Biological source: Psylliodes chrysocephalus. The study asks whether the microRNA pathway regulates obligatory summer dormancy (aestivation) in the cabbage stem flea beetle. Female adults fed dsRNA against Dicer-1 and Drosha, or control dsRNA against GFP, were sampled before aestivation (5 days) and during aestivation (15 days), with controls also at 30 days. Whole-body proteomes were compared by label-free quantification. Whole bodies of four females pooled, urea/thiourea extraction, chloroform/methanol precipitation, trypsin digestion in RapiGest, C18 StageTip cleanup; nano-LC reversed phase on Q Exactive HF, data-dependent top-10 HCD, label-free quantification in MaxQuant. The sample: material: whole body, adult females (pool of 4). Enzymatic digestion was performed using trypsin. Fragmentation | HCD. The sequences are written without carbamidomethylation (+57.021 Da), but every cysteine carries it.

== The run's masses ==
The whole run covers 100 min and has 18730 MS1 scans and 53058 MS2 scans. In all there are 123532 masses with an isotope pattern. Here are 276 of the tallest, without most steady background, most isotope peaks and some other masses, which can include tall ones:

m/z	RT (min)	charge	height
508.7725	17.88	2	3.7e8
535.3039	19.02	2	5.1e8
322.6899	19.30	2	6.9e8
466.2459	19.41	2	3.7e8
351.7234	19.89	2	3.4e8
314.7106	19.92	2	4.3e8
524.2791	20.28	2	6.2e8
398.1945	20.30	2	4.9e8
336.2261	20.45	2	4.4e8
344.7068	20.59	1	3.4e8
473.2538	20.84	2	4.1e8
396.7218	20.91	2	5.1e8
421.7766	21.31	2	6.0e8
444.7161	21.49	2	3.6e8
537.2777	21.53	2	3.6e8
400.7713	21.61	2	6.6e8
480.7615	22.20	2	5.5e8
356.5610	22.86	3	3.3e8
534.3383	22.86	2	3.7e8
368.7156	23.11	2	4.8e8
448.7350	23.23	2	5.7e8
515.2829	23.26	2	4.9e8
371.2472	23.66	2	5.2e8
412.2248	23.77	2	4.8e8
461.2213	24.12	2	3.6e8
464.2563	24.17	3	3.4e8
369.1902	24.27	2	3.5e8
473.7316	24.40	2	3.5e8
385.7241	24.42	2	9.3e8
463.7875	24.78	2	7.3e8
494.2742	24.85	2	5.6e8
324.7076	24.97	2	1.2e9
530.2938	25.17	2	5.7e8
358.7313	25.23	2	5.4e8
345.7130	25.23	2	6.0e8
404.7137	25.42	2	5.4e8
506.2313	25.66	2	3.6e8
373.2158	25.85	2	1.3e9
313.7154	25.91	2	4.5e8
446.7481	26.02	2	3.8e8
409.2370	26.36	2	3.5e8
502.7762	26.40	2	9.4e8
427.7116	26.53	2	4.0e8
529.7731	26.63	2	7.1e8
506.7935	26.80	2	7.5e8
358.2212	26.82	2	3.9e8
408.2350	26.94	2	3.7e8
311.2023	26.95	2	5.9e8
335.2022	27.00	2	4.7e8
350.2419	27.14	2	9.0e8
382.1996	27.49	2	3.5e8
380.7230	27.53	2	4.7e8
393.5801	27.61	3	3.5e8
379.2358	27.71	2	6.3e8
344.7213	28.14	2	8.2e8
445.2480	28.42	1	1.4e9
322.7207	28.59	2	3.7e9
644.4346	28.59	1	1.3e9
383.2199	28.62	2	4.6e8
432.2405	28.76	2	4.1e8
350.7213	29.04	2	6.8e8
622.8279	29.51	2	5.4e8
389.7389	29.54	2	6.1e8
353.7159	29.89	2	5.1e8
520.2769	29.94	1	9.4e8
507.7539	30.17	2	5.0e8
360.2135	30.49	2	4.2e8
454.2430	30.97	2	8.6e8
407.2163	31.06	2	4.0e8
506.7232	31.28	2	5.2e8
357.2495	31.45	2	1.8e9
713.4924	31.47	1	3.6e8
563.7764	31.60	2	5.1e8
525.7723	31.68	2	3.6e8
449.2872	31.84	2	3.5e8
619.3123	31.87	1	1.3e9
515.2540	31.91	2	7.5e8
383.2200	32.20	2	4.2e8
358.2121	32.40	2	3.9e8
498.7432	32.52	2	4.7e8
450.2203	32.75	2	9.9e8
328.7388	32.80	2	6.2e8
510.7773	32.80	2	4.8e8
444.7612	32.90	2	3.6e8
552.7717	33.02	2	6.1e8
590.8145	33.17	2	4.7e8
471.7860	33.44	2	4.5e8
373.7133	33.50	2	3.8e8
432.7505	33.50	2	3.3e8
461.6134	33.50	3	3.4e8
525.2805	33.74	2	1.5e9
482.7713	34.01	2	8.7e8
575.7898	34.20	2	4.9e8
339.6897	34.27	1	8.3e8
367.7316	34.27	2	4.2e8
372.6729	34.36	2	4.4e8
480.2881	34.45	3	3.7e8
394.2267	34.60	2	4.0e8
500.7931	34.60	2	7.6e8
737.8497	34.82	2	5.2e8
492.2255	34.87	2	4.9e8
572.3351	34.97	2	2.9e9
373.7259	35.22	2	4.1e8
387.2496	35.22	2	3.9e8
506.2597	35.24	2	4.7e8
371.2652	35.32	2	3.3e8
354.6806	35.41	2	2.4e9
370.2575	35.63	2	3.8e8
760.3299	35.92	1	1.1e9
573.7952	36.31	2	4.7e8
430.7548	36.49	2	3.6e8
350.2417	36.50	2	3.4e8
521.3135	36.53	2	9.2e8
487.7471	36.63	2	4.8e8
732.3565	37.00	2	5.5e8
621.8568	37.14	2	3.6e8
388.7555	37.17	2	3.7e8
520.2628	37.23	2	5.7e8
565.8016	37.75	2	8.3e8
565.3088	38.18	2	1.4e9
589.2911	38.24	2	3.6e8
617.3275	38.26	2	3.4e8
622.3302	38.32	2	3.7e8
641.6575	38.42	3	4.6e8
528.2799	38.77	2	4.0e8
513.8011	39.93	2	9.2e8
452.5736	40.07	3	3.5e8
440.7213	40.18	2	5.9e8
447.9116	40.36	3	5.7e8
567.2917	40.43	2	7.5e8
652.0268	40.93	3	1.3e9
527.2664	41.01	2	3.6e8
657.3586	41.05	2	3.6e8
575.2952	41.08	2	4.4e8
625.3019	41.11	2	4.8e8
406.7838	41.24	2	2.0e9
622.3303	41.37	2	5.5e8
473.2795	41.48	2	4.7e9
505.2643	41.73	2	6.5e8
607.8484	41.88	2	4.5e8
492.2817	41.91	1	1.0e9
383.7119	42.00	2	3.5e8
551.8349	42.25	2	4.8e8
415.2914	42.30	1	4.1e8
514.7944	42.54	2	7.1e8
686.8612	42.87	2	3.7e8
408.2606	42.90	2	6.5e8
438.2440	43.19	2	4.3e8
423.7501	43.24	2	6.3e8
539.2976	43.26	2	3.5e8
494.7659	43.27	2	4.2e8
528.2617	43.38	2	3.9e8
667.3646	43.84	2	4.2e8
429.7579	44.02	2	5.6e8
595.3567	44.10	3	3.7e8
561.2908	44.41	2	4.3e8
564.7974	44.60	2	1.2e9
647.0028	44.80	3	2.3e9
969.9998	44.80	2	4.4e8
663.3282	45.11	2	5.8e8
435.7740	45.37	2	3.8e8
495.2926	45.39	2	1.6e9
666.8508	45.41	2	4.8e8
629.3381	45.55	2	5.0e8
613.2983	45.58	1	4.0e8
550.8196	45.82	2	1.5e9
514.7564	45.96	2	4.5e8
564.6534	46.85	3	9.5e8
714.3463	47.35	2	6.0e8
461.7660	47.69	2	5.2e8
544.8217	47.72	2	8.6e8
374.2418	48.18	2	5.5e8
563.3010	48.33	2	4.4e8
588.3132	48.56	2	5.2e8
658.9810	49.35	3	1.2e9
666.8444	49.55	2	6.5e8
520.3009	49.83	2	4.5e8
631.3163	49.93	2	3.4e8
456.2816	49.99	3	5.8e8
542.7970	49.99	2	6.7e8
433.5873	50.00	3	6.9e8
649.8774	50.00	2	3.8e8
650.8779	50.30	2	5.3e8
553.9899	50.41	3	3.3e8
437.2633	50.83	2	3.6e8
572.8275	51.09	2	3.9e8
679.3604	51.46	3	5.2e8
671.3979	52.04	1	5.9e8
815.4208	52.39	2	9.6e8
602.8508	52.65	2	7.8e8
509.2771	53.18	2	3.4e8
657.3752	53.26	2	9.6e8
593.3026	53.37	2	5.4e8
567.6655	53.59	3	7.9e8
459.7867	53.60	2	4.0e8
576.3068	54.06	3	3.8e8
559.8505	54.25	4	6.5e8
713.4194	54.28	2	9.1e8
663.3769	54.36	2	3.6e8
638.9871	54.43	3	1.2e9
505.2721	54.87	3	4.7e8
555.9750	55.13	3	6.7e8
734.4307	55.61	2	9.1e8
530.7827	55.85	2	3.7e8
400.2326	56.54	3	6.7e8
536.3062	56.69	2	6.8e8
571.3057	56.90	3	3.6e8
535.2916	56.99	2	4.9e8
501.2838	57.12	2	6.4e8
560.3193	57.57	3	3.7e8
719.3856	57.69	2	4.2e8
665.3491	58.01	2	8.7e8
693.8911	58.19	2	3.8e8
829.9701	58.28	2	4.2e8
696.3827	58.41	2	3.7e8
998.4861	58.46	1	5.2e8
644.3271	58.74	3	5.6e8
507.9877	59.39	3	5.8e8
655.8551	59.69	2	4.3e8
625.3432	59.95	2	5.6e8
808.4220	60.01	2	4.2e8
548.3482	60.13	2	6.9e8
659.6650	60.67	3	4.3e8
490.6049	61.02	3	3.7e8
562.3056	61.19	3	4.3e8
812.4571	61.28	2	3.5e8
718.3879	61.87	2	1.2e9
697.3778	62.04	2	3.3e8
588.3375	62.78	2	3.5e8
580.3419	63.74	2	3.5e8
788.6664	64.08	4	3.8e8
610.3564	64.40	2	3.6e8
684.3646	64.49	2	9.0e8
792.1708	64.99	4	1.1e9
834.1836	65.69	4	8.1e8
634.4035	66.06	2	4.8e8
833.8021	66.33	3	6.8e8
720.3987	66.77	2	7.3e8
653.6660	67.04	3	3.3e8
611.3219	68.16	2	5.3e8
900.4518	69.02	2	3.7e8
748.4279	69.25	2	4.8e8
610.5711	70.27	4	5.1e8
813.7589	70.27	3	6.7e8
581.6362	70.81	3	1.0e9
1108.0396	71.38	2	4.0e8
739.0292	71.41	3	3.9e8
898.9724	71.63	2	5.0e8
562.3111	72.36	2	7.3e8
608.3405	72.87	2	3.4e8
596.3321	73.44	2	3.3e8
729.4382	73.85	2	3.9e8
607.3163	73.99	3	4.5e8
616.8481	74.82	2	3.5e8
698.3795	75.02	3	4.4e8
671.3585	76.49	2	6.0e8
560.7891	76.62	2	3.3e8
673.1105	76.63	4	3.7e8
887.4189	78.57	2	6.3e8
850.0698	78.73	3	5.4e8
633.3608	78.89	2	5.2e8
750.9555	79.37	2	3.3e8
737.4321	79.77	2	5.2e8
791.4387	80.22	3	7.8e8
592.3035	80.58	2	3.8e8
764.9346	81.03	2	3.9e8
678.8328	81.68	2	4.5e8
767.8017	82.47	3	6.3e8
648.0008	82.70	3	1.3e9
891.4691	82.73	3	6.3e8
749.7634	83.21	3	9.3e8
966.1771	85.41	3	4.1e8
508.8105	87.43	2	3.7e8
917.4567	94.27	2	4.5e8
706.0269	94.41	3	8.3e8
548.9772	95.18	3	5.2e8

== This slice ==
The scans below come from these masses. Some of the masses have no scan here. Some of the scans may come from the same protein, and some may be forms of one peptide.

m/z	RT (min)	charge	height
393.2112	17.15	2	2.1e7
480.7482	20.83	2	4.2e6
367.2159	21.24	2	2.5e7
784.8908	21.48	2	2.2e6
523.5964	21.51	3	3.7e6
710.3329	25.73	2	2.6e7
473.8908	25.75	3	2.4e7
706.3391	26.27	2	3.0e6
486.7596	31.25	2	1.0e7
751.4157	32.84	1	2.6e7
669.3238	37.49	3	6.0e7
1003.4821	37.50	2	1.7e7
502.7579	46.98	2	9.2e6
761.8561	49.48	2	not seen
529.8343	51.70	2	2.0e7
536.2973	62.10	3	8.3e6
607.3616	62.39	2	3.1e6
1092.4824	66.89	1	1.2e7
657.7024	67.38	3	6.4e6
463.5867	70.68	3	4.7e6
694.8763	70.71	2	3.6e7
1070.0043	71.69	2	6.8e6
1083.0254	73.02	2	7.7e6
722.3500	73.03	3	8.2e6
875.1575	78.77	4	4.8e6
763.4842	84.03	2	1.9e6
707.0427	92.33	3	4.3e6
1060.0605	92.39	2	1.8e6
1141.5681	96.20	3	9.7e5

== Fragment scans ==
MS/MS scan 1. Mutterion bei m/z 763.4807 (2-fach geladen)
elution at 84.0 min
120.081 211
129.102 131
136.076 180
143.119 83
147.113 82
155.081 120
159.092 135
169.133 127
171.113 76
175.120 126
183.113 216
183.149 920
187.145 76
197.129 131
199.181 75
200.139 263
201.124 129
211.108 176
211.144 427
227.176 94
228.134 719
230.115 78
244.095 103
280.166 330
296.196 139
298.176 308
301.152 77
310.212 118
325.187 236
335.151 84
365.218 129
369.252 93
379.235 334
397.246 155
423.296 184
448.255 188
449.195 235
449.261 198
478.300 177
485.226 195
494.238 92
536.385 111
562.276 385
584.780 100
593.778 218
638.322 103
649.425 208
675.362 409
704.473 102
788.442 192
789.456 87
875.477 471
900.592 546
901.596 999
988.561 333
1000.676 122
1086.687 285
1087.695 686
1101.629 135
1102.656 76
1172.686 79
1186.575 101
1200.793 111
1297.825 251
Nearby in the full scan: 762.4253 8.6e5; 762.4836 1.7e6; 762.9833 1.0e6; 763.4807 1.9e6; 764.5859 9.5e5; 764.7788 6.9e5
Peptide: LNPISVPVLIIFAK picked at isotope +2 (high)
From: AB hydrolase-1 domain-containing protein (PSYICH_LOCUS123, A0A9P0C7U5)
Peaks accounted for: y1 +K at 147.113 | y3 +FA at 365.218 | y4 +I at 478.300 | y6 +LI at 704.473 | y8 +PV at 900.592 | y10 +SV at 1086.687 | b2 +LN at 228.134 | b3 +P at 325.187 | y1-H2O at 129.102 | y2-NH3 at 201.124 | b2-NH3 at 211.108 | a2 at 200.139 | PIS-H2O internal at 280.166 | VPV internal at 296.196 | PIS internal at 298.176 | PVL internal at 310.212 | PISV internal at 397.246 | PVLI internal at 423.296 | imm. F at 120.081 | y8 isotope at 901.596 | y10 isotope at 1087.695

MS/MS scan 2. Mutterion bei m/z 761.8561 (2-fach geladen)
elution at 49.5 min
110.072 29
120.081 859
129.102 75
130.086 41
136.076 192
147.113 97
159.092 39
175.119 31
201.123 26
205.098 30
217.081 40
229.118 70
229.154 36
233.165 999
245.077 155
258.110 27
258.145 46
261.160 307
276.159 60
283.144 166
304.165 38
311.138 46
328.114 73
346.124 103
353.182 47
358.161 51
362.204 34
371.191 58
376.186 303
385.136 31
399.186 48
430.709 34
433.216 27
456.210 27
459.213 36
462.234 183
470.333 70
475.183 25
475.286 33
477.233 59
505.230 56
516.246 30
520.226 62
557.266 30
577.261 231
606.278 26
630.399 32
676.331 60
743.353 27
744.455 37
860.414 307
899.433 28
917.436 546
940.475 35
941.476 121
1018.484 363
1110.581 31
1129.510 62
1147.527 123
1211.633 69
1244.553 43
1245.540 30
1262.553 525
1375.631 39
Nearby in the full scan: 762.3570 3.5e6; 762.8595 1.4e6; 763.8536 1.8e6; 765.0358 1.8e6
Peptide: FLDETGPSVDWEK (high)
From: UTP--glucose-1-phosphate uridylyltransferase (PSYICH_LOCUS2641, A0A9P0CL36)
Peaks accounted for: y1 +K at 147.113 | y2 +E at 276.159 | y3 +W at 462.234 | y4 +D at 577.261 | y5 +V at 676.331 | y7 +PS at 860.414 | y7++ at 430.709 | y8 +G at 917.436 | y9 +T at 1018.484 | y10 +E at 1147.527 | y11 +D at 1262.553 | y12 +L at 1375.631 | b2 +FL at 261.160 | b3 +D at 376.186 | b4 +E at 505.230 | b5 +T at 606.278 | y1-H2O at 129.102 | y1-NH3 at 130.086 | y2-H2O at 258.145 | y8-H2O at 899.433 | y10-H2O at 1129.510 | y11-H2O at 1244.553 | a2 at 233.165 | a4 at 477.233 | LD-CO internal at 201.123 | DE-CO internal at 217.081 | LD internal at 229.118 | DE internal at 245.077 | DET-H2O internal at 328.114 | DET internal at 346.124 | LDE internal at 358.161 | PSVD internal at 399.186 | imm. F at 120.081 | imm. W at 159.092

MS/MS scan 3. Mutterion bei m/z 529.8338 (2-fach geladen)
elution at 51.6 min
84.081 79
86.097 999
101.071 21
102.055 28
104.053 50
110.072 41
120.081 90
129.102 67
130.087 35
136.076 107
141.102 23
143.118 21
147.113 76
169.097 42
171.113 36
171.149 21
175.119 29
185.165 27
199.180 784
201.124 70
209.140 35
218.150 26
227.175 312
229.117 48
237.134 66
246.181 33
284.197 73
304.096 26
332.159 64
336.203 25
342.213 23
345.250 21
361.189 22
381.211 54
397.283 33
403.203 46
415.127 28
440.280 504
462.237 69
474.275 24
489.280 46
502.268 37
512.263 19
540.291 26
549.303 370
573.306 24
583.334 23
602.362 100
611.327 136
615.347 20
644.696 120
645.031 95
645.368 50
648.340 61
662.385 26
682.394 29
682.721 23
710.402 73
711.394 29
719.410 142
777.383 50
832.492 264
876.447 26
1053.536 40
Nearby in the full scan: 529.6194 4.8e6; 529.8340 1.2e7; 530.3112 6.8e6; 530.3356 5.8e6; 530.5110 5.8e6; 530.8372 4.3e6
Peptide: LILGIPAYAK (high)
From: GH18 domain-containing protein (PSYICH_LOCUS1738, A0A9P0CGN5)
Peaks accounted for: y1 +K at 147.113 | y2 +A at 218.150 | y3 +Y at 381.211 | y5 +PA at 549.303 | y6 +I at 662.385 | y7 +G at 719.410 | y8 +L at 832.492 | b2 +LI at 227.175 | b4 +LG at 397.283 | y1-H2O at 129.102 | y1-NH3 at 130.087 | y2-NH3 at 201.124 | a2 at 199.180 | PA-CO internal at 141.102 | LG-CO internal at 143.118 | PA internal at 169.097 | LG internal at 171.113 | ILG internal at 284.197 | PAY internal at 332.159 | imm. K-NH3 at 84.081 | imm. L/I at 86.097 | imm. Y at 136.076
Probably co-isolated: HVVFGAVVEGMDVVK, 3+, precursor 529.28. Ions: b2 at 237.134 | y2 at 246.181 | b3 at 336.203 | y3 at 345.250 | b5 at 540.291 | b6 at 611.327 | y6 at 648.340 | b7 at 710.402 | y7 at 777.383 | y8 at 876.447

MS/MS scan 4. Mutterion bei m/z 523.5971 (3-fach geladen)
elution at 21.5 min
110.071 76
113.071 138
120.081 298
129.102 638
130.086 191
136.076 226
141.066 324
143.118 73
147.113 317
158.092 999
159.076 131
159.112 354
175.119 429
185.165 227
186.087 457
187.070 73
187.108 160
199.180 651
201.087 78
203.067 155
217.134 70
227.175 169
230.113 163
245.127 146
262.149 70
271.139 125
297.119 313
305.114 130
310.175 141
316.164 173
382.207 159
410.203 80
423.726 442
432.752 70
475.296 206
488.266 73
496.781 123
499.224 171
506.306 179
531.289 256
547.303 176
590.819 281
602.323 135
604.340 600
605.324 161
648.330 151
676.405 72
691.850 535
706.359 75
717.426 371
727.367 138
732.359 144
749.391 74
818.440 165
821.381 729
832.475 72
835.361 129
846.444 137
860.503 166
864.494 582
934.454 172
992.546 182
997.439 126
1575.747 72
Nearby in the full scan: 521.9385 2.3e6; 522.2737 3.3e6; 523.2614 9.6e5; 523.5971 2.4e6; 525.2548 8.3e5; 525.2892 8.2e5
Peptide: NASDSTQFIEATKR picked at isotope +1 (high)
From: UTP--glucose-1-phosphate uridylyltransferase (PSYICH_LOCUS2641, A0A9P0CL36)
Peaks accounted for: y1 +R at 175.119 | y4 +ATK at 475.296 | y5 +E at 604.340 | y6 +I at 717.426 | y7 +F at 864.494 | y7++ at 432.752 | y8 +Q at 992.546 | y8++ at 496.781 | y9++ +T at 547.303 | y10++ +S at 590.819 | y11++ +D at 648.330 | y12++ +S at 691.850 | y13++ +A at 727.367 | b2 +NA at 186.087 | y8-NH3++ at 488.266 | a2 at 158.092 | a3 at 245.127 | imm. F at 120.081

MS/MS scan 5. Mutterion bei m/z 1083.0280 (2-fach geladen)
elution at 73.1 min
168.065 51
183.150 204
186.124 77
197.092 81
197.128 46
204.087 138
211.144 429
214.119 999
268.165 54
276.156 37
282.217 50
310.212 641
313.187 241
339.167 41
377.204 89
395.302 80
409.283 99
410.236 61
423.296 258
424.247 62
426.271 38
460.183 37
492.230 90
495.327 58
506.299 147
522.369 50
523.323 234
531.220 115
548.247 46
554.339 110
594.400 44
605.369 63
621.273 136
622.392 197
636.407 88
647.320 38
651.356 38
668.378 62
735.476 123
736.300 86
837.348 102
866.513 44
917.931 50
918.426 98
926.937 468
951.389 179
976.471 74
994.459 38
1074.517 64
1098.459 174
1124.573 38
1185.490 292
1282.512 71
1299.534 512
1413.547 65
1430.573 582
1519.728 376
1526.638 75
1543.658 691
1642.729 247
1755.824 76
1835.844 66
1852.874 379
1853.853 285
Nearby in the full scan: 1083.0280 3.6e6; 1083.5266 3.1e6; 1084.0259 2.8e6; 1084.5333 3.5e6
Peptide: VNVPLVLMNSFNTDEDTEK (high)
From: UTP--glucose-1-phosphate uridylyltransferase (PSYICH_LOCUS2641, A0A9P0CL36)
Peaks accounted for: y2 +EK at 276.156 | y3 +T at 377.204 | y4 +D at 492.230 | y5 +E at 621.273 | y6 +D at 736.300 | y7 +T at 837.348 | y8 +N at 951.389 | y9 +F at 1098.459 | y10 +S at 1185.490 | y11 +N at 1299.534 | y12 +M at 1430.573 | y13 +L at 1543.658 | y14 +V at 1642.729 | y15 +L at 1755.824 | y16 +P at 1852.874 | y16++ at 926.937 | y17++ +V at 976.471 | b2 +VN at 214.119 | b3 +V at 313.187 | b4 +P at 410.236 | b5 +L at 523.323 | b6 +V at 622.392 | b7 +L at 735.476 | b8 +M at 866.513 | y11-NH3 at 1282.512 | y12-NH3 at 1413.547 | y13-NH3 at 1526.638 | y16-NH3 at 1835.844 | y16-H2O++ at 917.931 | y16-NH3++ at 918.426 | b2-NH3 at 197.092 | b5-NH3 at 506.299 | b6-NH3 at 605.369 | a2 at 186.124 | a5 at 495.327 | a6 at 594.400 | p-NH3++ at 1074.517 | PL-CO internal at 183.150 | VP internal at 197.128 | PL internal at 211.144 | VPL internal at 310.212 | VPLV internal at 409.283 | PLVL internal at 423.296 | PLVLM internal at 554.339 | PLVLMN internal at 668.378

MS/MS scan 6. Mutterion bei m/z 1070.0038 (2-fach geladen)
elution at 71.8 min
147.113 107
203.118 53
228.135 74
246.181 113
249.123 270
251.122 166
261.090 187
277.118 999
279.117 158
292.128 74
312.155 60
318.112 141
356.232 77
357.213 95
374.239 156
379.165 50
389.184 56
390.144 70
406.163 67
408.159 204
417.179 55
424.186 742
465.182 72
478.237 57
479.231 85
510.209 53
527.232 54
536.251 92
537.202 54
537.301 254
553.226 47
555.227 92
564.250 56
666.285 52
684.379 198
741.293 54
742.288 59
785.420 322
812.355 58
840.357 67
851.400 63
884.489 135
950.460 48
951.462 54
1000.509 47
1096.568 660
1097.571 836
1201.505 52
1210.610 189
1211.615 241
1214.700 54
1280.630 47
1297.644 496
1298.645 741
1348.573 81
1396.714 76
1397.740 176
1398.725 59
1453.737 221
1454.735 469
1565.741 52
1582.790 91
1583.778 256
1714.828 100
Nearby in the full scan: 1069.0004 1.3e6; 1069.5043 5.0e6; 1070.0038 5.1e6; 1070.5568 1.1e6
Peptide: not identified
Some peaks fit a peptide that may have been co-isolated: FEFMEGVSNPDVTFYQVK, 2+, precursor 1069.00. Ions: y1 at 147.113 | y2 at 246.181 | b2 at 277.118 | y3 at 374.239 | b3 at 424.186 | y4 at 537.301 | b4 at 555.227 | b6 at 741.293 | y6 at 785.420 | b7 at 840.357 | y7 at 884.489 | y9 at 1096.568 | y10 at 1210.610 | y11 at 1297.644 | y12 at 1396.714 | y13 at 1453.737

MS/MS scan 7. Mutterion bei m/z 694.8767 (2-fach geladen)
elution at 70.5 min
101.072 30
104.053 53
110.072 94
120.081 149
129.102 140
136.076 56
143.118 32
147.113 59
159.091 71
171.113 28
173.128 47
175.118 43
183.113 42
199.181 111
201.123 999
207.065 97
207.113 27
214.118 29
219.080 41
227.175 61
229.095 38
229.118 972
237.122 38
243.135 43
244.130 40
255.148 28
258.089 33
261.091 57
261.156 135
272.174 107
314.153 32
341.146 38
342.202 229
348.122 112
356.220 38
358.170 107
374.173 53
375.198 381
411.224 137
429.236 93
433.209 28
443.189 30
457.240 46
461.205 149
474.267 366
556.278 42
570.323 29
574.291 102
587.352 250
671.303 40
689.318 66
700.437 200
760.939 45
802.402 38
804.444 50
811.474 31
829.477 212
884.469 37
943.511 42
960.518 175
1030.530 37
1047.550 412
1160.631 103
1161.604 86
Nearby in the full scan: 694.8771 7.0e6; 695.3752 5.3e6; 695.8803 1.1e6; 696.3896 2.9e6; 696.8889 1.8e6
Peptide: DLLSMEIIVNNK (high)
From: UTP--glucose-1-phosphate uridylyltransferase (PSYICH_LOCUS2641, A0A9P0CL36)
Peaks accounted for: y1 +K at 147.113 | y2 +N at 261.156 | y3 +N at 375.198 | y4 +V at 474.267 | y5 +I at 587.352 | y6 +I at 700.437 | y7 +E at 829.477 | y8 +M at 960.518 | y9 +S at 1047.550 | y10 +L at 1160.631 | b2 +DL at 229.118 | b3 +L at 342.202 | b4 +S at 429.236 | b6 +ME at 689.318 | b7 +I at 802.402 | y1-H2O at 129.102 | y2-NH3 at 244.130 | y3-NH3 at 358.170 | y4-NH3 at 457.240 | y5-NH3 at 570.323 | y7-H2O at 811.474 | y9-NH3 at 1030.530 | b4-H2O at 411.224 | b6-H2O at 671.303 | a2 at 201.123 | LL-CO internal at 199.181 | VN internal at 214.118 | SM internal at 219.080 | LL internal at 227.175 | NN internal at 229.095 | EI internal at 243.135 | ME internal at 261.091 | SME internal at 348.122 | EII internal at 356.220 | MEI internal at 374.173 | LSME internal at 461.205 | imm. M at 104.053

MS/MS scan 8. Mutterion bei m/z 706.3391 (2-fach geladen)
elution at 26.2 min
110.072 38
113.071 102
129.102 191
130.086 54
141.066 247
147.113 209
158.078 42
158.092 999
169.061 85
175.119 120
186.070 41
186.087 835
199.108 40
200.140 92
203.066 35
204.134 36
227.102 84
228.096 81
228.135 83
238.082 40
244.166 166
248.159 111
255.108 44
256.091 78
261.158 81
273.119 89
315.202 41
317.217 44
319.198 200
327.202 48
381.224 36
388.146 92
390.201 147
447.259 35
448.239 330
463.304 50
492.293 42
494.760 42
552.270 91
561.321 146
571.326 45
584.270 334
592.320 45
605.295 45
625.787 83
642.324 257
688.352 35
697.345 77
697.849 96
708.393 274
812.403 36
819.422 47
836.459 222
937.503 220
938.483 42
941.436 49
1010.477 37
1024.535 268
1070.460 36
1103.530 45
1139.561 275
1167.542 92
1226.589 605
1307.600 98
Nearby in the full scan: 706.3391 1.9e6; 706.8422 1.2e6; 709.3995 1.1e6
Peptide: NASDSTQFIEATK (high)
From: UTP--glucose-1-phosphate uridylyltransferase (PSYICH_LOCUS2641, A0A9P0CL36)
Peaks accounted for: y1 +K at 147.113 | y2 +T at 248.159 | y3 +A at 319.198 | y4 +E at 448.239 | y5 +I at 561.321 | y6 +F at 708.393 | y7 +Q at 836.459 | y8 +T at 937.503 | y9 +S at 1024.535 | y10 +D at 1139.561 | y11 +S at 1226.589 | b2 +NA at 186.087 | b3 +S at 273.119 | b4 +D at 388.146 | y1-H2O at 129.102 | y1-NH3 at 130.086 | y7-NH3 at 819.422 | b2-NH3 at 169.061 | b3-H2O at 255.108 | b3-NH3 at 256.091 | a2 at 158.092 | SD internal at 203.066 | FI internal at 261.158 | FIE internal at 390.201

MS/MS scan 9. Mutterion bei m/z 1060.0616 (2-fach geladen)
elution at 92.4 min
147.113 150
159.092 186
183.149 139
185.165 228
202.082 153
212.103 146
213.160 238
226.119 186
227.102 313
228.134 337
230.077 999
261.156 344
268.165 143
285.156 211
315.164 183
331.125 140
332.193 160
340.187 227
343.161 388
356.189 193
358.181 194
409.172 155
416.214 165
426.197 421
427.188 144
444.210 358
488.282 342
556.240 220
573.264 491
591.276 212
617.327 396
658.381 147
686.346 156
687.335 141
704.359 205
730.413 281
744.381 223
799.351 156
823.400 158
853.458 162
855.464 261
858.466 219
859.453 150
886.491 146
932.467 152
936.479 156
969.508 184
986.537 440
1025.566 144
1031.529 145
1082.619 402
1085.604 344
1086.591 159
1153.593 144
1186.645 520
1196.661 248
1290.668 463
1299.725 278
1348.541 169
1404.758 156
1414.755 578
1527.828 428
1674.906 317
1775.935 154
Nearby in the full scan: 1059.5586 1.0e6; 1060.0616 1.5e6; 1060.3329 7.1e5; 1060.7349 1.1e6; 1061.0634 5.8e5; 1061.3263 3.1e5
Peptide: NN[Deamidated]LTFLDLTVQQIENLNK picked at isotope +1 (medium) or N[Deamidated]NLTFLDLTVQQIENLNK picked at isotope +1 (very low)
From: UTP--glucose-1-phosphate uridylyltransferase (PSYICH_LOCUS2641, A0A9P0CL36)
Fragments explained for the first candidate: y1 +K at 147.113 | y2 +N at 261.156 | y4 +NL at 488.282 | y5 +E at 617.327 | y6 +I at 730.413 | y7 +Q at 858.466 | y8 +Q at 986.537 | y9 +V at 1085.604 | y10 +T at 1186.645 | y11 +L at 1299.725 | y12 +D at 1414.755 | y13 +L at 1527.828 | y14 +F at 1674.906 | y15 +T at 1775.935 | b2 +NN[Deamidated] at 230.077 | b3 +L at 343.161 | b4 +T at 444.210 | b5 +F at 591.276 | b6 +L at 704.359 | b8 +DL at 932.467 | y8-NH3 at 969.508 | b4-H2O at 426.197 | b4-NH3 at 427.188 | b5-H2O at 573.264 | b6-H2O at 686.346 | b6-NH3 at 687.335 | a2 at 202.082 | a3 at 315.164 | a4 at 416.214 | VQ internal at 228.134

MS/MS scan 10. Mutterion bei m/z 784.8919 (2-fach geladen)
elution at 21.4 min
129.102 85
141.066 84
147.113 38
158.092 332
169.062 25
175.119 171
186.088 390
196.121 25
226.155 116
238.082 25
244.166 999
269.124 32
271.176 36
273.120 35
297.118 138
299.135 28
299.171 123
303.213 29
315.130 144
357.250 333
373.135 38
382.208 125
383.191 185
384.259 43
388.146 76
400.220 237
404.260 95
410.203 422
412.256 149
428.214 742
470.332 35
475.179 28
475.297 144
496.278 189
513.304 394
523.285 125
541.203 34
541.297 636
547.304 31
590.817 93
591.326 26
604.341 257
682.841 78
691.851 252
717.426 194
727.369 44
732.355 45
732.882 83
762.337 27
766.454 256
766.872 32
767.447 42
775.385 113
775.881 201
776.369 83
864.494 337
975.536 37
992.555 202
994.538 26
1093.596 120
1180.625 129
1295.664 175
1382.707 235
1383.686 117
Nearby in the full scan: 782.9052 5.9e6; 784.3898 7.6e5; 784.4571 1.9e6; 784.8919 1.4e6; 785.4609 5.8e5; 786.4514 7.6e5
Peptide: NASDSTQFIEATKR picked at isotope +1 (high)
From: UTP--glucose-1-phosphate uridylyltransferase (PSYICH_LOCUS2641, A0A9P0CL36)
Peaks accounted for: y1 +R at 175.119 | y2 +K at 303.213 | y3 +T at 404.260 | y4 +A at 475.297 | y5 +E at 604.341 | y6 +I at 717.426 | y7 +F at 864.494 | y8 +Q at 992.555 | y9 +T at 1093.596 | y9++ at 547.304 | y10 +S at 1180.625 | y10++ at 590.817 | y11 +D at 1295.664 | y12 +S at 1382.707 | y12++ at 691.851 | y13++ +A at 727.369 | b2 +NA at 186.088 | b3 +S at 273.120 | b4 +D at 388.146 | b5 +S at 475.179 | y8-NH3 at 975.536 | y12-H2O++ at 682.841 | b2-NH3 at 169.062 | a2 at 158.092 | p-H2O++ at 775.385 | p-NH3++ at 775.881

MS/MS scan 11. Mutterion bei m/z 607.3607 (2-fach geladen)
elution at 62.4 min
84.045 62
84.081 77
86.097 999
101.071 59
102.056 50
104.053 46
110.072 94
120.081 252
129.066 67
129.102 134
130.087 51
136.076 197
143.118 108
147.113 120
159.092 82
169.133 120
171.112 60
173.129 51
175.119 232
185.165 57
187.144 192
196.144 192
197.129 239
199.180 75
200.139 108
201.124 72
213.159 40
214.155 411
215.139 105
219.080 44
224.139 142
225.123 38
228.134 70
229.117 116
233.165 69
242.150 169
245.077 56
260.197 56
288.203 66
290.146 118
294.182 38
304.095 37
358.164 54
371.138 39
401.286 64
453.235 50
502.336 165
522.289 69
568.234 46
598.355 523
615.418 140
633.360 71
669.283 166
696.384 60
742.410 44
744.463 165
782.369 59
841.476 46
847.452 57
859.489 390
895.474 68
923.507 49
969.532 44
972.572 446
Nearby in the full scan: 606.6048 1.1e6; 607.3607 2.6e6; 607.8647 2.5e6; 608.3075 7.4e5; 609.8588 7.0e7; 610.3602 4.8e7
Peptide: QIIDELTLIR (high)
From: N-acetyl-D-glucosamine kinase (PSYICH_LOCUS15009, A0A9P0D5T0)
Peaks accounted for: y1 +R at 175.119 | y2 +I at 288.203 | y3 +L at 401.286 | y4 +T at 502.336 | y5 +L at 615.418 | y6 +E at 744.463 | y7 +D at 859.489 | y8 +I at 972.572 | b2 +QI at 242.150 | y7-H2O at 841.476 | b2-H2O at 224.139 | b2-NH3 at 225.123 | b4-NH3 at 453.235 | a1 at 101.071 | a2 at 214.155 | p-H2O++ at 598.355 | LT-CO internal at 187.144 | LT-H2O internal at 197.129 | ID-CO internal at 201.124 | LT internal at 215.139 | ID internal at 229.117 | DE internal at 245.077 | IDE internal at 358.164 | imm. E-H2O at 84.045 | imm. L/I at 86.097 | imm. E at 102.056

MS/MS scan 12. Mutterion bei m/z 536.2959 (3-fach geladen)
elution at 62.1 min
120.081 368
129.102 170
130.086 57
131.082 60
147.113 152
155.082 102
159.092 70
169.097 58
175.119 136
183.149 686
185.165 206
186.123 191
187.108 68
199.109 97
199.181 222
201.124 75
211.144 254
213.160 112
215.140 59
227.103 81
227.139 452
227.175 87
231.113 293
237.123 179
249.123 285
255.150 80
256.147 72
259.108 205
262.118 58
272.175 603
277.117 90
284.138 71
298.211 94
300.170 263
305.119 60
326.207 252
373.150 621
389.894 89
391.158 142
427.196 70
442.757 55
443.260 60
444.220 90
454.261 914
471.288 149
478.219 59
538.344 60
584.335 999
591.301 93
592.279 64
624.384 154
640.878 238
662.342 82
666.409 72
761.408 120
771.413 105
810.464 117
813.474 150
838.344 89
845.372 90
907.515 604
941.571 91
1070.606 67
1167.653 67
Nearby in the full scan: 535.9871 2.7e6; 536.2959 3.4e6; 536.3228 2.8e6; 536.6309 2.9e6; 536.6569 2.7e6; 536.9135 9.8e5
Peptide: EFNVPIPWGHIAVK (fairly high)
From: AB hydrolase-1 domain-containing protein (PSYICH_LOCUS123, A0A9P0C7U5)
Peaks accounted for: y1 +K at 147.113 | y6 at 624.384 | y7 +W at 810.464 | y8 +P at 907.515 | y8++ at 454.261 | b2 +EF at 277.117 | b3 +N at 391.158 | y1-H2O at 129.102 | y1-NH3 at 130.086 | b2-H2O at 259.108 | b3-H2O at 373.150 | a2 at 249.123 | PWGH internal at 478.219 | PWGHI internal at 591.301 | PWGHIA internal at 662.342 | imm. F at 120.081 | imm. W at 159.092

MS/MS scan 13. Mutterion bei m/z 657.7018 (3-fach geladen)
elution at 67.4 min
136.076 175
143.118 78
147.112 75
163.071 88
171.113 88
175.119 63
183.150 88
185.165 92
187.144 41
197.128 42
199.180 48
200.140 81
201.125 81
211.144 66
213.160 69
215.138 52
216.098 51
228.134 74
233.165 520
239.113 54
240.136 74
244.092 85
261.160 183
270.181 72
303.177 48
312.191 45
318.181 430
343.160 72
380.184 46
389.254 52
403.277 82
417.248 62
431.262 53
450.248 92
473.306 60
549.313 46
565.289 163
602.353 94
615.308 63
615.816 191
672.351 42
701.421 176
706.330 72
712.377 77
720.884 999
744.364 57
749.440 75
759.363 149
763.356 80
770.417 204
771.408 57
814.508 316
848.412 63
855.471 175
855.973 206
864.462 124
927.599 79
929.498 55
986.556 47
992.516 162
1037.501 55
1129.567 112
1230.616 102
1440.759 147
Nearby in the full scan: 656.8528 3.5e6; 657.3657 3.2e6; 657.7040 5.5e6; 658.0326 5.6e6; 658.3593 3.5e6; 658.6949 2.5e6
Peptide: LFGLVPITHQDSLVFAGR picked at isotope +1 (high)
From: LIM zinc-binding domain-containing protein (PSYICH_LOCUS2982, A0A9P0CG62)
Peaks accounted for: y1 +R at 175.119 | y3 +AG at 303.177 | y4 +F at 450.248 | y5 +V at 549.313 | y7 +SL at 749.440 | y8 +D at 864.462 | y9 +Q at 992.516 | y10 +H at 1129.567 | y10++ at 565.289 | y11 +T at 1230.616 | y11++ at 615.816 | y12++ +I at 672.351 | y13 +P at 1440.759 | y13++ at 720.884 | y14++ +V at 770.417 | y16++ +GL at 855.471 | b2 +LF at 261.160 | b3 +G at 318.181 | b4 +L at 431.262 | y13-NH3++ at 712.377 | a2 at 233.165 | GL-CO internal at 143.118 | GL internal at 171.113 | PI-CO internal at 183.150 | LV-CO internal at 185.165 | IT-CO internal at 187.144 | VP internal at 197.128 | SL internal at 201.125 | PI internal at 211.144 | LV internal at 213.160 | IT internal at 215.138 | QD-CO internal at 216.098 | TH internal at 239.113 | QD internal at 244.092 | GLV internal at 270.181 | PIT internal at 312.191 | FGLV internal at 417.248 | y16++ isotope at 855.973

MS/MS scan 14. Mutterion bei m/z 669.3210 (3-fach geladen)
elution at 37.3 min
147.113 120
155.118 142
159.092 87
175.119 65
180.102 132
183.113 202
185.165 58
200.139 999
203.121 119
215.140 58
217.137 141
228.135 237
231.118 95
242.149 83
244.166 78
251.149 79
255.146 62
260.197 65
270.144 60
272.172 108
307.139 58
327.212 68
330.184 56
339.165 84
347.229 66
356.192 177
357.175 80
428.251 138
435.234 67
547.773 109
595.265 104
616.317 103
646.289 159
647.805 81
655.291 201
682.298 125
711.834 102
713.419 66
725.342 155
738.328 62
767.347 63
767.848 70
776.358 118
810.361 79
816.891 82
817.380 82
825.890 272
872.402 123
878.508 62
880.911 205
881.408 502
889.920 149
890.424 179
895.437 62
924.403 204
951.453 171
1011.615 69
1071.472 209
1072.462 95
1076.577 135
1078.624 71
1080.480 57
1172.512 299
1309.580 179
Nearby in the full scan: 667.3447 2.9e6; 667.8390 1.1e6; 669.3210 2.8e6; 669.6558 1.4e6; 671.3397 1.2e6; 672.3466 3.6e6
Peptide: NLQVEIHTFNQSCYPR (high)
From: UTP--glucose-1-phosphate uridylyltransferase (PSYICH_LOCUS2641, A0A9P0CL36)
Peaks accounted for: y1 +R at 175.119 | y2 +P at 272.172 | y3 +Y at 435.234 | y4 +C at 595.265 | y5 +S at 682.298 | y6 +Q at 810.361 | y7 +N at 924.403 | y8 +F at 1071.472 | y9 +T at 1172.512 | y10 +H at 1309.580 | y10++ at 655.291 | y11++ +I at 711.834 | y12++ +E at 776.358 | y13++ +V at 825.890 | y14++ +Q at 889.920 | b2 +NL at 228.135 | b3 +Q at 356.192 | y2-NH3 at 255.146 | y10-H2O++ at 646.289 | y12-H2O++ at 767.347 | y12-NH3++ at 767.848 | y13-H2O++ at 816.891 | y13-NH3++ at 817.380 | y14-H2O++ at 880.911 | y14-NH3++ at 881.408 | b3-NH3 at 339.165 | a2 at 200.139 | LQ internal at 242.149 | IH internal at 251.149 | QVE internal at 357.175 | y14++ isotope at 890.424

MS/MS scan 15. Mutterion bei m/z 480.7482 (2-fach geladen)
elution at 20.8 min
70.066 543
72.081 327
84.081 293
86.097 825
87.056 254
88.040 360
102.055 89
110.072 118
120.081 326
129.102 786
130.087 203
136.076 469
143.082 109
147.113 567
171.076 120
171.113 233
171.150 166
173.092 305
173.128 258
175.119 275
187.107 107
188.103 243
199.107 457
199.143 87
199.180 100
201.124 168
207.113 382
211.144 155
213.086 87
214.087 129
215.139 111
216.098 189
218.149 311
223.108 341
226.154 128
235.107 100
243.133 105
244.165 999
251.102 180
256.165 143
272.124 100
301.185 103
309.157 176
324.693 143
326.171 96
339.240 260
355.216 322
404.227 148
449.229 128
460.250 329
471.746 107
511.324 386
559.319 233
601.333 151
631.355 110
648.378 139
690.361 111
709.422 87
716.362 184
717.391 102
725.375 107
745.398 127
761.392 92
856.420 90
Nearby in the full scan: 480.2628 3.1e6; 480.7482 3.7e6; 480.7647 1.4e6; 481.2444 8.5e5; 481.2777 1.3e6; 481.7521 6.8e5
Peptide: NTNNLWAK (high)
From: UTP--glucose-1-phosphate uridylyltransferase (PSYICH_LOCUS2641, A0A9P0CL36)
Peaks accounted for: y1 +K at 147.113 | y2 +A at 218.149 | y3 +W at 404.227 | y5 +NL at 631.355 | y6 +N at 745.398 | b2 +NT at 216.098 | y1-H2O at 129.102 | y1-NH3 at 130.087 | y2-NH3 at 201.124 | a1 at 87.056 | a2 at 188.103 | p-H2O++ at 471.746 | imm. K-NH3 at 84.081 | imm. L/I at 86.097

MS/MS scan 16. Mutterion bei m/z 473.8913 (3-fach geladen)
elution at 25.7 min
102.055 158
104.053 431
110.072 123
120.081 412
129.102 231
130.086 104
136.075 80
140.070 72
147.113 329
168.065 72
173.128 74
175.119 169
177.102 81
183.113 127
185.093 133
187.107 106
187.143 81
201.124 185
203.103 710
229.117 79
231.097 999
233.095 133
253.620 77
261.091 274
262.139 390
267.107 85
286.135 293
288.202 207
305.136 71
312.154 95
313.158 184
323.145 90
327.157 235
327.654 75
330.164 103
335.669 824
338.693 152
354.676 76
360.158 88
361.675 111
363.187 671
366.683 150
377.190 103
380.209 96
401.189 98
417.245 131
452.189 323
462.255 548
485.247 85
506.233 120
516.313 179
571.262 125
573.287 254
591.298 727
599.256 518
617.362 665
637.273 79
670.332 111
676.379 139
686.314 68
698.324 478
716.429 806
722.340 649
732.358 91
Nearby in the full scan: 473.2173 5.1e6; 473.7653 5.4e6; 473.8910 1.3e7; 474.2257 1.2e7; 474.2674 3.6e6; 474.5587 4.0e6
Peptide: GQHEFVMEVTDK (high)
From: UTP--glucose-1-phosphate uridylyltransferase (PSYICH_LOCUS2641, A0A9P0CL36)
Peaks accounted for: y1 +K at 147.113 | y2 +D at 262.139 | y3 +T at 363.187 | y4 +V at 462.255 | y5 +E at 591.298 | y6 +M at 722.340 | y6++ at 361.675 | b3 +GQH at 323.145 | b4 +E at 452.189 | b5 +F at 599.256 | b6 +V at 698.324 | b11++ at 637.273 | y1-H2O at 129.102 | y1-NH3 at 130.086 | y5-H2O at 573.287 | b3-H2O at 305.136 | a5 at 571.262 | a6 at 670.332 | VT-CO internal at 173.128 | VT-H2O internal at 183.113 | VT internal at 201.124 | EV internal at 229.117 | ME-CO internal at 233.095 | ME internal at 261.091 | HE internal at 267.107 | EVT-H2O internal at 312.154 | EVT internal at 330.164 | VME internal at 360.158 | imm. E at 102.055 | imm. M at 104.053 | imm. H at 110.072 | imm. F at 120.081

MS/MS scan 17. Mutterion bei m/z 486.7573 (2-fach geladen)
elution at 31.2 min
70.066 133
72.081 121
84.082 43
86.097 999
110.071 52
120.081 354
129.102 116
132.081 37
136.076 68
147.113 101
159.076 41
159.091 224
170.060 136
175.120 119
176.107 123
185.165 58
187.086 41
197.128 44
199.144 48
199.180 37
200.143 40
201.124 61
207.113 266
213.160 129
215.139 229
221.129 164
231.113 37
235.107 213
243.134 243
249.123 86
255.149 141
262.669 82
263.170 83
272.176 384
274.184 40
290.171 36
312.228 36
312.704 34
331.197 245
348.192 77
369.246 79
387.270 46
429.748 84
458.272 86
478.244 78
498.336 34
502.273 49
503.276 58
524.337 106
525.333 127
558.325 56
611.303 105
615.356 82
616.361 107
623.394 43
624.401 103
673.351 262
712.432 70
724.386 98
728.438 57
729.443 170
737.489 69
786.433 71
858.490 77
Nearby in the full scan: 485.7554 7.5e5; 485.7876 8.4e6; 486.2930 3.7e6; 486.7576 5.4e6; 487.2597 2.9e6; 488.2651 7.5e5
Peptide: WIDGGLPSK (medium)
From: GH18 domain-containing protein (PSYICH_LOCUS1738, A0A9P0CGN5), if the peptide is right
Peaks accounted for: y1 +K at 147.113 | y3 +PS at 331.197 | y6 +GGL at 558.325 | y7 +D at 673.351 | y8 +I at 786.433 | y1-H2O at 129.102 | a2 at 272.176 | p-NH3++ at 478.244 | imm. P at 70.066 | imm. K-NH3 at 84.082 | imm. L/I at 86.097 | imm. W at 159.091

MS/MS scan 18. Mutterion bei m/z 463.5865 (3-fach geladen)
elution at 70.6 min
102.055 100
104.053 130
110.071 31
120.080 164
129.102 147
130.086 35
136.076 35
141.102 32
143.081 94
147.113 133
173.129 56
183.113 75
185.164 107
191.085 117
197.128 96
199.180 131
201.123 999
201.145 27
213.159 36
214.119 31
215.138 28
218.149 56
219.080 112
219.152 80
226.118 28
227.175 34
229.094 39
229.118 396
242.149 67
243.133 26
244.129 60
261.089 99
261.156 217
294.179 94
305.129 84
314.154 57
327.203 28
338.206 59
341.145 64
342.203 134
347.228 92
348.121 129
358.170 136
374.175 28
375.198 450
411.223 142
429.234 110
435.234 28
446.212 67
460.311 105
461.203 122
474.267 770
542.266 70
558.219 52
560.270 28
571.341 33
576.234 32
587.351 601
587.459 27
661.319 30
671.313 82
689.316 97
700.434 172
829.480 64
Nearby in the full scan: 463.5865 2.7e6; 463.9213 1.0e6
The same neutral mass as scan 7, in a different charge state and at about the same time. Shared peaks include scan 7's b6, y1, y2, y3, y4, y5, y6 and y7.
Peptide: DLLSMEIIVNNK (high)
From: UTP--glucose-1-phosphate uridylyltransferase (PSYICH_LOCUS2641, A0A9P0CL36)
Peaks accounted for: y1 +K at 147.113 | y2 +N at 261.156 | y3 +N at 375.198 | y4 +V at 474.267 | y5 +I at 587.351 | y5++ at 294.179 | y6 +I at 700.434 | y7 +E at 829.480 | b2 +DL at 229.118 | b3 +L at 342.203 | b4 +S at 429.234 | b5 +M at 560.270 | b6 +E at 689.316 | y1-H2O at 129.102 | y1-NH3 at 130.086 | y2-NH3 at 244.129 | y3-NH3 at 358.170 | b4-H2O at 411.223 | b5-H2O at 542.266 | b6-H2O at 671.313 | a2 at 201.123 | a6 at 661.319 | IV-CO internal at 185.164 | SM-CO internal at 191.085 | LL-CO internal at 199.180 | IV internal at 213.159 | VN internal at 214.119 | EI-CO internal at 215.138 | SM internal at 219.080 | LL internal at 227.175 | NN internal at 229.094 | EI internal at 243.133 | ME internal at 261.089 | IVN internal at 327.203 | SME internal at 348.121 | MEI internal at 374.175 | LSME internal at 461.203 | imm. E at 102.055 | imm. M at 104.053

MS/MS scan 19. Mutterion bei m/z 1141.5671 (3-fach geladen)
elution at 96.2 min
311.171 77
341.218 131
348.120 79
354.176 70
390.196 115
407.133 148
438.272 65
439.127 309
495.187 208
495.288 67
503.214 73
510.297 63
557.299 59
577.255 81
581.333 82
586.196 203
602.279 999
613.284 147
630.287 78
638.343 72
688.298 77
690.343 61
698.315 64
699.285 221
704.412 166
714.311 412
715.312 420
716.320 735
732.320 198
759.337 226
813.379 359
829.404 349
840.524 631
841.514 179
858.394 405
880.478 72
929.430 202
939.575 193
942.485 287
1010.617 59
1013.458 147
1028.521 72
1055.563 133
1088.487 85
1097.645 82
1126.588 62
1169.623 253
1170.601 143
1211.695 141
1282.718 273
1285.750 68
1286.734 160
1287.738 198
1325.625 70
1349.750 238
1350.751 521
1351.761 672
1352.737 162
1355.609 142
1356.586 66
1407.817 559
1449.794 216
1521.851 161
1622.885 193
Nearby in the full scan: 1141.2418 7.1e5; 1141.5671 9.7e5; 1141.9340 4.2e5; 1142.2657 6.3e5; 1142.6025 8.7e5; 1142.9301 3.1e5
Peptide: DYCFISN[Deamidated]IDNLGATVDLNILNLLLNPDNEK picked at isotope +1 (very low) or DYCFISNIDN[Deamidated]LGATVDLNILNLLLNPDNEK picked at isotope +1 (very low) or DYCFISNIDNLGATVDLN[Deamidated]ILNLLLNPDNEK picked at isotope +1 (very low) or DYCFISNIDNLGATVDLNILNLLLNPDNEK picked at isotope +2 (very low)
From: UTP--glucose-1-phosphate uridylyltransferase (PSYICH_LOCUS2641, A0A9P0CL36), if the peptide is right
Fragments explained for the first candidate: y3 +NEK at 390.196 | y5 +PD at 602.279 | y6 +N at 716.320 | y7 +L at 829.404 | y8 +L at 942.485 | y9 +L at 1055.563 | y10 +N at 1169.623 | y11 +L at 1282.718 | y14 +LNI at 1622.885 | b3 +DYC at 439.127 | b4 +F at 586.196 | b5 +I at 699.285 | b11 at 1356.586 | y6-H2O at 698.315 | LNI internal at 341.218 | LLNP internal at 438.272

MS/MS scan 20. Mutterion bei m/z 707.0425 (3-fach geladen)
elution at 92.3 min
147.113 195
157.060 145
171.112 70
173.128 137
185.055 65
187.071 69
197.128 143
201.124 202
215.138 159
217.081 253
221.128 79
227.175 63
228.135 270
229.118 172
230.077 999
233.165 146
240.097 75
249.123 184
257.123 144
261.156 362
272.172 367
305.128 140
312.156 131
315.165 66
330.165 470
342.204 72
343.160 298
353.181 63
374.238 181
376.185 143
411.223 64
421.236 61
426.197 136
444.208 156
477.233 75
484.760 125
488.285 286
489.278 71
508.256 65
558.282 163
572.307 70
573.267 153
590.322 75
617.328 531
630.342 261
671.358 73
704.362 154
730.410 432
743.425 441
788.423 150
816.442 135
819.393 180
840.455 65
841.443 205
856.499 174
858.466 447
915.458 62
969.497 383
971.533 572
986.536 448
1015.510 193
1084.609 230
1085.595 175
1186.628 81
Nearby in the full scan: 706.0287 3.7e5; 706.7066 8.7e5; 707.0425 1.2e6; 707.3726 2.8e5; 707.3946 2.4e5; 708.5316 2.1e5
Peptide: N[Deamidated]NLTFLDLTVQQIENLNK picked at isotope +1 (low) or NN[Deamidated]LTFLDLTVQQIENLNK picked at isotope +1 (very low)
From: UTP--glucose-1-phosphate uridylyltransferase (PSYICH_LOCUS2641, A0A9P0CL36)
Fragments explained for the first candidate: y1 +K at 147.113 | y2 +N at 261.156 | y3 +L at 374.238 | y4 +N at 488.285 | y5 +E at 617.328 | y6 +I at 730.410 | y7 +Q at 858.466 | y8 +Q at 986.536 | y9 +V at 1085.595 | y10 +T at 1186.628 | b2 +N[Deamidated]N at 230.077 | b3 +L at 343.160 | b4 +T at 444.208 | b6 +FL at 704.362 | b7 +D at 819.393 | y7-H2O at 840.455 | y7-NH3 at 841.443 | y8-NH3 at 969.497 | y8-H2O++ at 484.760 | b4-H2O at 426.197 | b5-H2O at 573.267 | b8-NH3 at 915.458 | b9-H2O at 1015.510 | a3 at 315.165 | TV-CO internal at 173.128 | LT-H2O internal at 197.128 | TV internal at 201.124 | LT internal at 215.138 | TF-CO internal at 221.128 | NL internal at 228.135 | LD internal at 229.118 | TF internal at 249.123 | QQ internal at 257.123 | DLT-H2O internal at 312.156 | DLT internal at 330.165 | LDL internal at 342.204 | FLD internal at 376.185 | TFLD internal at 477.233

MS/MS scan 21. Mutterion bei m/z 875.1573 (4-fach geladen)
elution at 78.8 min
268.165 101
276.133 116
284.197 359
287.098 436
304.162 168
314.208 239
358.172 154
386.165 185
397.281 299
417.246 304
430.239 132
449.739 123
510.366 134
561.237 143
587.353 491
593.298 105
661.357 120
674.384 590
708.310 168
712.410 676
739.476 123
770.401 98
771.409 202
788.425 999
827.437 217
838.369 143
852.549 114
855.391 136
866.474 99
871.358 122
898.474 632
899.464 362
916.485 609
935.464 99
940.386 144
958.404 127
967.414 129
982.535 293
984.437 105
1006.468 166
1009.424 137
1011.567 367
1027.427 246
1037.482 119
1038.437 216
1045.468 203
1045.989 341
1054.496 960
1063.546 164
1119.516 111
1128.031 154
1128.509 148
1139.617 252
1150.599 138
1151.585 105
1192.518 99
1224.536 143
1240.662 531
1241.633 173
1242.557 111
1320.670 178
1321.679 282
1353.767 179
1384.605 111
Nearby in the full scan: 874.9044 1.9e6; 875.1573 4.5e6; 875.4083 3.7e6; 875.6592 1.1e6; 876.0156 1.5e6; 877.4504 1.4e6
Peptide: DGNVQNNLEAWFPPGHGDFYSSFQNSGLLER picked at isotope +2 (fairly high)
From: UTP--glucose-1-phosphate uridylyltransferase (PSYICH_LOCUS2641, A0A9P0CL36)
Peaks accounted for: y2 +ER at 304.162 | y3 +L at 417.246 | y5 +GL at 587.353 | y6 +S at 674.384 | y7 +N at 788.425 | y8 +Q at 916.485 | y9 +F at 1063.546 | y19++ at 1054.496 | y20++ +F at 1128.031 | y27+++ at 1037.482 | b3 +DGN at 287.098 | b4 +V at 386.165 | b8 at 855.391 | b9 +E at 984.437 | y8-H2O at 898.474 | y8-NH3 at 899.464 | y8-H2O++ at 449.739 | y19-NH3++ at 1045.989 | y20-NH3++ at 1119.516 | b8-NH3 at 838.369 | b9-NH3 at 967.414 | b11-NH3 at 1224.536 | a4 at 358.172 | FQ internal at 276.133 | GLL internal at 284.197

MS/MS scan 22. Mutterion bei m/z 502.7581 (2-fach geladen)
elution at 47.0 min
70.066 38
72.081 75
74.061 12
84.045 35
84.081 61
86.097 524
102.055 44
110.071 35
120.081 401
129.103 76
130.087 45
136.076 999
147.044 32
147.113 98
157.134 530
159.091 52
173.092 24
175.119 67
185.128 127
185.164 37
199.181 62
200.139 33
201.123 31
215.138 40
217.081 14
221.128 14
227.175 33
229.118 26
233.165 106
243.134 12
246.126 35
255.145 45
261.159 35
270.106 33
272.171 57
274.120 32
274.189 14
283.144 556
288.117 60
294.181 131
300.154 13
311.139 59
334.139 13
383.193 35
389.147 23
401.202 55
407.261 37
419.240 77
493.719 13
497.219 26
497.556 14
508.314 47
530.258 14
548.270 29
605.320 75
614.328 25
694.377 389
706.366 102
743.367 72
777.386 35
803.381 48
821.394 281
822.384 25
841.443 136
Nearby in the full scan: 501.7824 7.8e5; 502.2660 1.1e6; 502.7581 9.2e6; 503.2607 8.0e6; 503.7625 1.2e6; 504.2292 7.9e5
Peptide: YFGETLFK (high)
From: AB hydrolase-1 domain-containing protein (PSYICH_LOCUS123, A0A9P0C7U5)
Peaks accounted for: y1 +K at 147.113 | y2 +F at 294.181 | y3 +L at 407.261 | y4 +T at 508.314 | y6 +GE at 694.377 | y7 +F at 841.443 | b2 +YF at 311.139 | y1-H2O at 129.103 | y1-NH3 at 130.087 | a2 at 283.144 | TL internal at 215.138 | LF-CO internal at 233.165 | LF internal at 261.159 | GET-H2O internal at 270.106 | GET internal at 288.117 | FGE internal at 334.139 | imm. T at 74.061 | imm. E-H2O at 84.045 | imm. K-NH3 at 84.081 | imm. L/I at 86.097 | imm. E at 102.055 | imm. F at 120.081 | imm. Y at 136.076
Probably co-isolated: AIDTWFPR, 2+, precursor 503.26. Ions: y1 at 175.119 | b2 at 185.128 | y2 at 272.171 | b3 at 300.154 | b4 at 401.202 | y3 at 419.240 | y4 at 605.320 | y5 at 706.366 | y6 at 821.394

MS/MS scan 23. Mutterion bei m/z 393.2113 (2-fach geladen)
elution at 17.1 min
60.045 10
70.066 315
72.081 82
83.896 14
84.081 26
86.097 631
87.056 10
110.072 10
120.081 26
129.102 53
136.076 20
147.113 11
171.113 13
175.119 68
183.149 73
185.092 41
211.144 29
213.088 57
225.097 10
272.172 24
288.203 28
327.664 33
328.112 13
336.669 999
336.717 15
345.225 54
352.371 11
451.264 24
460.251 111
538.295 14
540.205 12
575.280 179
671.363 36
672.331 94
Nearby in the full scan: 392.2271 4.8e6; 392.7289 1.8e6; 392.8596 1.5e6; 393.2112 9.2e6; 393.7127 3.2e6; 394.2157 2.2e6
Peptide: LPDDAVR (high)
From: UTP--glucose-1-phosphate uridylyltransferase (PSYICH_LOCUS2641, A0A9P0CL36)
Peaks accounted for: y1 +R at 175.119 | y3 +AV at 345.225 | y4 +D at 460.251 | y5 +D at 575.280 | y6 +P at 672.331 | y6++ at 336.669 | b2 +LP at 211.144 | y6-H2O++ at 327.664 | a2 at 183.149 | AV internal at 171.113 | PD-CO internal at 185.092 | PD internal at 213.088 | PDD internal at 328.112 | imm. P at 70.066 | imm. V at 72.081 | imm. L/I at 86.097

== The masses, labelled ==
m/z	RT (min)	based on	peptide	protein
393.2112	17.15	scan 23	LPDDAVR	UTP--glucose-1-phosphate uridylyltransferase (A0A9P0CL36)
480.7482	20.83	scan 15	NTNNLWAK	UTP--glucose-1-phosphate uridylyltransferase (A0A9P0CL36)
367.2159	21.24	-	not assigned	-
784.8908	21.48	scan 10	NASDSTQFIEATKR picked at isotope +1	UTP--glucose-1-phosphate uridylyltransferase (A0A9P0CL36)
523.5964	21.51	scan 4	NASDSTQFIEATKR picked at isotope +1	UTP--glucose-1-phosphate uridylyltransferase (A0A9P0CL36)
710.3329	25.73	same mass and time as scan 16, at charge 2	GQHEFVMEVTDK	UTP--glucose-1-phosphate uridylyltransferase (A0A9P0CL36)
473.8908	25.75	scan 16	GQHEFVMEVTDK	UTP--glucose-1-phosphate uridylyltransferase (A0A9P0CL36)
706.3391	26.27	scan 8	NASDSTQFIEATK	UTP--glucose-1-phosphate uridylyltransferase (A0A9P0CL36)
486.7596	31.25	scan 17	WIDGGLPSK (uncertain)	GH18 domain-containing protein (A0A9P0CGN5), if the peptide is right
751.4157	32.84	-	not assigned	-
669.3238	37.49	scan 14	NLQVEIHTFNQSCYPR	UTP--glucose-1-phosphate uridylyltransferase (A0A9P0CL36)
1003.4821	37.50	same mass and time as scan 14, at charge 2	NLQVEIHTFNQSCYPR	UTP--glucose-1-phosphate uridylyltransferase (A0A9P0CL36)
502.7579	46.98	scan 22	YFGETLFK	AB hydrolase-1 domain-containing protein (A0A9P0C7U5)
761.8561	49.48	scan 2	FLDETGPSVDWEK	UTP--glucose-1-phosphate uridylyltransferase (A0A9P0CL36)
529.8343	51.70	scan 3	LILGIPAYAK	GH18 domain-containing protein (A0A9P0CGN5)
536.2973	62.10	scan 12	EFNVPIPWGHIAVK	AB hydrolase-1 domain-containing protein (A0A9P0C7U5)
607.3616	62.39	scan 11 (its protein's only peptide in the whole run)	QIIDELTLIR	N-acetyl-D-glucosamine kinase (A0A9P0D5T0) (rests on one peptide)
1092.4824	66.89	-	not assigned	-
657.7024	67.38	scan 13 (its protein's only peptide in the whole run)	LFGLVPITHQDSLVFAGR picked at isotope +1	LIM zinc-binding domain-containing protein (A0A9P0CG62) (rests on one peptide)
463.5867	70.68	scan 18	DLLSMEIIVNNK	UTP--glucose-1-phosphate uridylyltransferase (A0A9P0CL36)
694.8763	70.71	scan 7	DLLSMEIIVNNK	UTP--glucose-1-phosphate uridylyltransferase (A0A9P0CL36)
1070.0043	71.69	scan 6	not assigned	-
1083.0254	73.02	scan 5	VNVPLVLMNSFNTDEDTEK	UTP--glucose-1-phosphate uridylyltransferase (A0A9P0CL36)
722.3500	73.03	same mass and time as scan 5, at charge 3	VNVPLVLMNSFNTDEDTEK	UTP--glucose-1-phosphate uridylyltransferase (A0A9P0CL36)
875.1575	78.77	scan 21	DGNVQNNLEAWFPPGHGDFYSSFQNSGLLER picked at isotope +2	UTP--glucose-1-phosphate uridylyltransferase (A0A9P0CL36)
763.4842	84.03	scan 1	LNPISVPVLIIFAK picked at isotope +2	AB hydrolase-1 domain-containing protein (A0A9P0C7U5)
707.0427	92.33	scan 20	N[Deamidated]NLTFLDLTVQQIENLNK picked at isotope +1 (uncertain)	UTP--glucose-1-phosphate uridylyltransferase (A0A9P0CL36)
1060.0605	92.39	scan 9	NN[Deamidated]LTFLDLTVQQIENLNK picked at isotope +1 (uncertain)	UTP--glucose-1-phosphate uridylyltransferase (A0A9P0CL36)
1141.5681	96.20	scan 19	DYCFISN[Deamidated]IDNLGATVDLNILNLLLNPDNEK picked at isotope +1 (only a guess)	UTP--glucose-1-phosphate uridylyltransferase (A0A9P0CL36), if the peptide is right

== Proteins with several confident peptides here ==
- Scans 1, 12 and 22: 3 peptides of AB hydrolase-1 domain-containing protein (PSYICH_LOCUS123, A0A9P0C7U5). These scans cover residues 15-28, 187-194 and 240-253 of its 309 residues.
- Scans 2, 4, 5, 7, 8, 9, 10, 14, 15, 16, 18, 20, 21 and 23: 11 peptides of UTP--glucose-1-phosphate uridylyltransferase (PSYICH_LOCUS2641, A0A9P0CL36). These scans cover residues 18-31, 71-83, 87-93, 139-156, 160-178, 185-200, 212-242, 279-290, 333-340 and 351-362 of its 514 residues. Scan 19 may belong here too.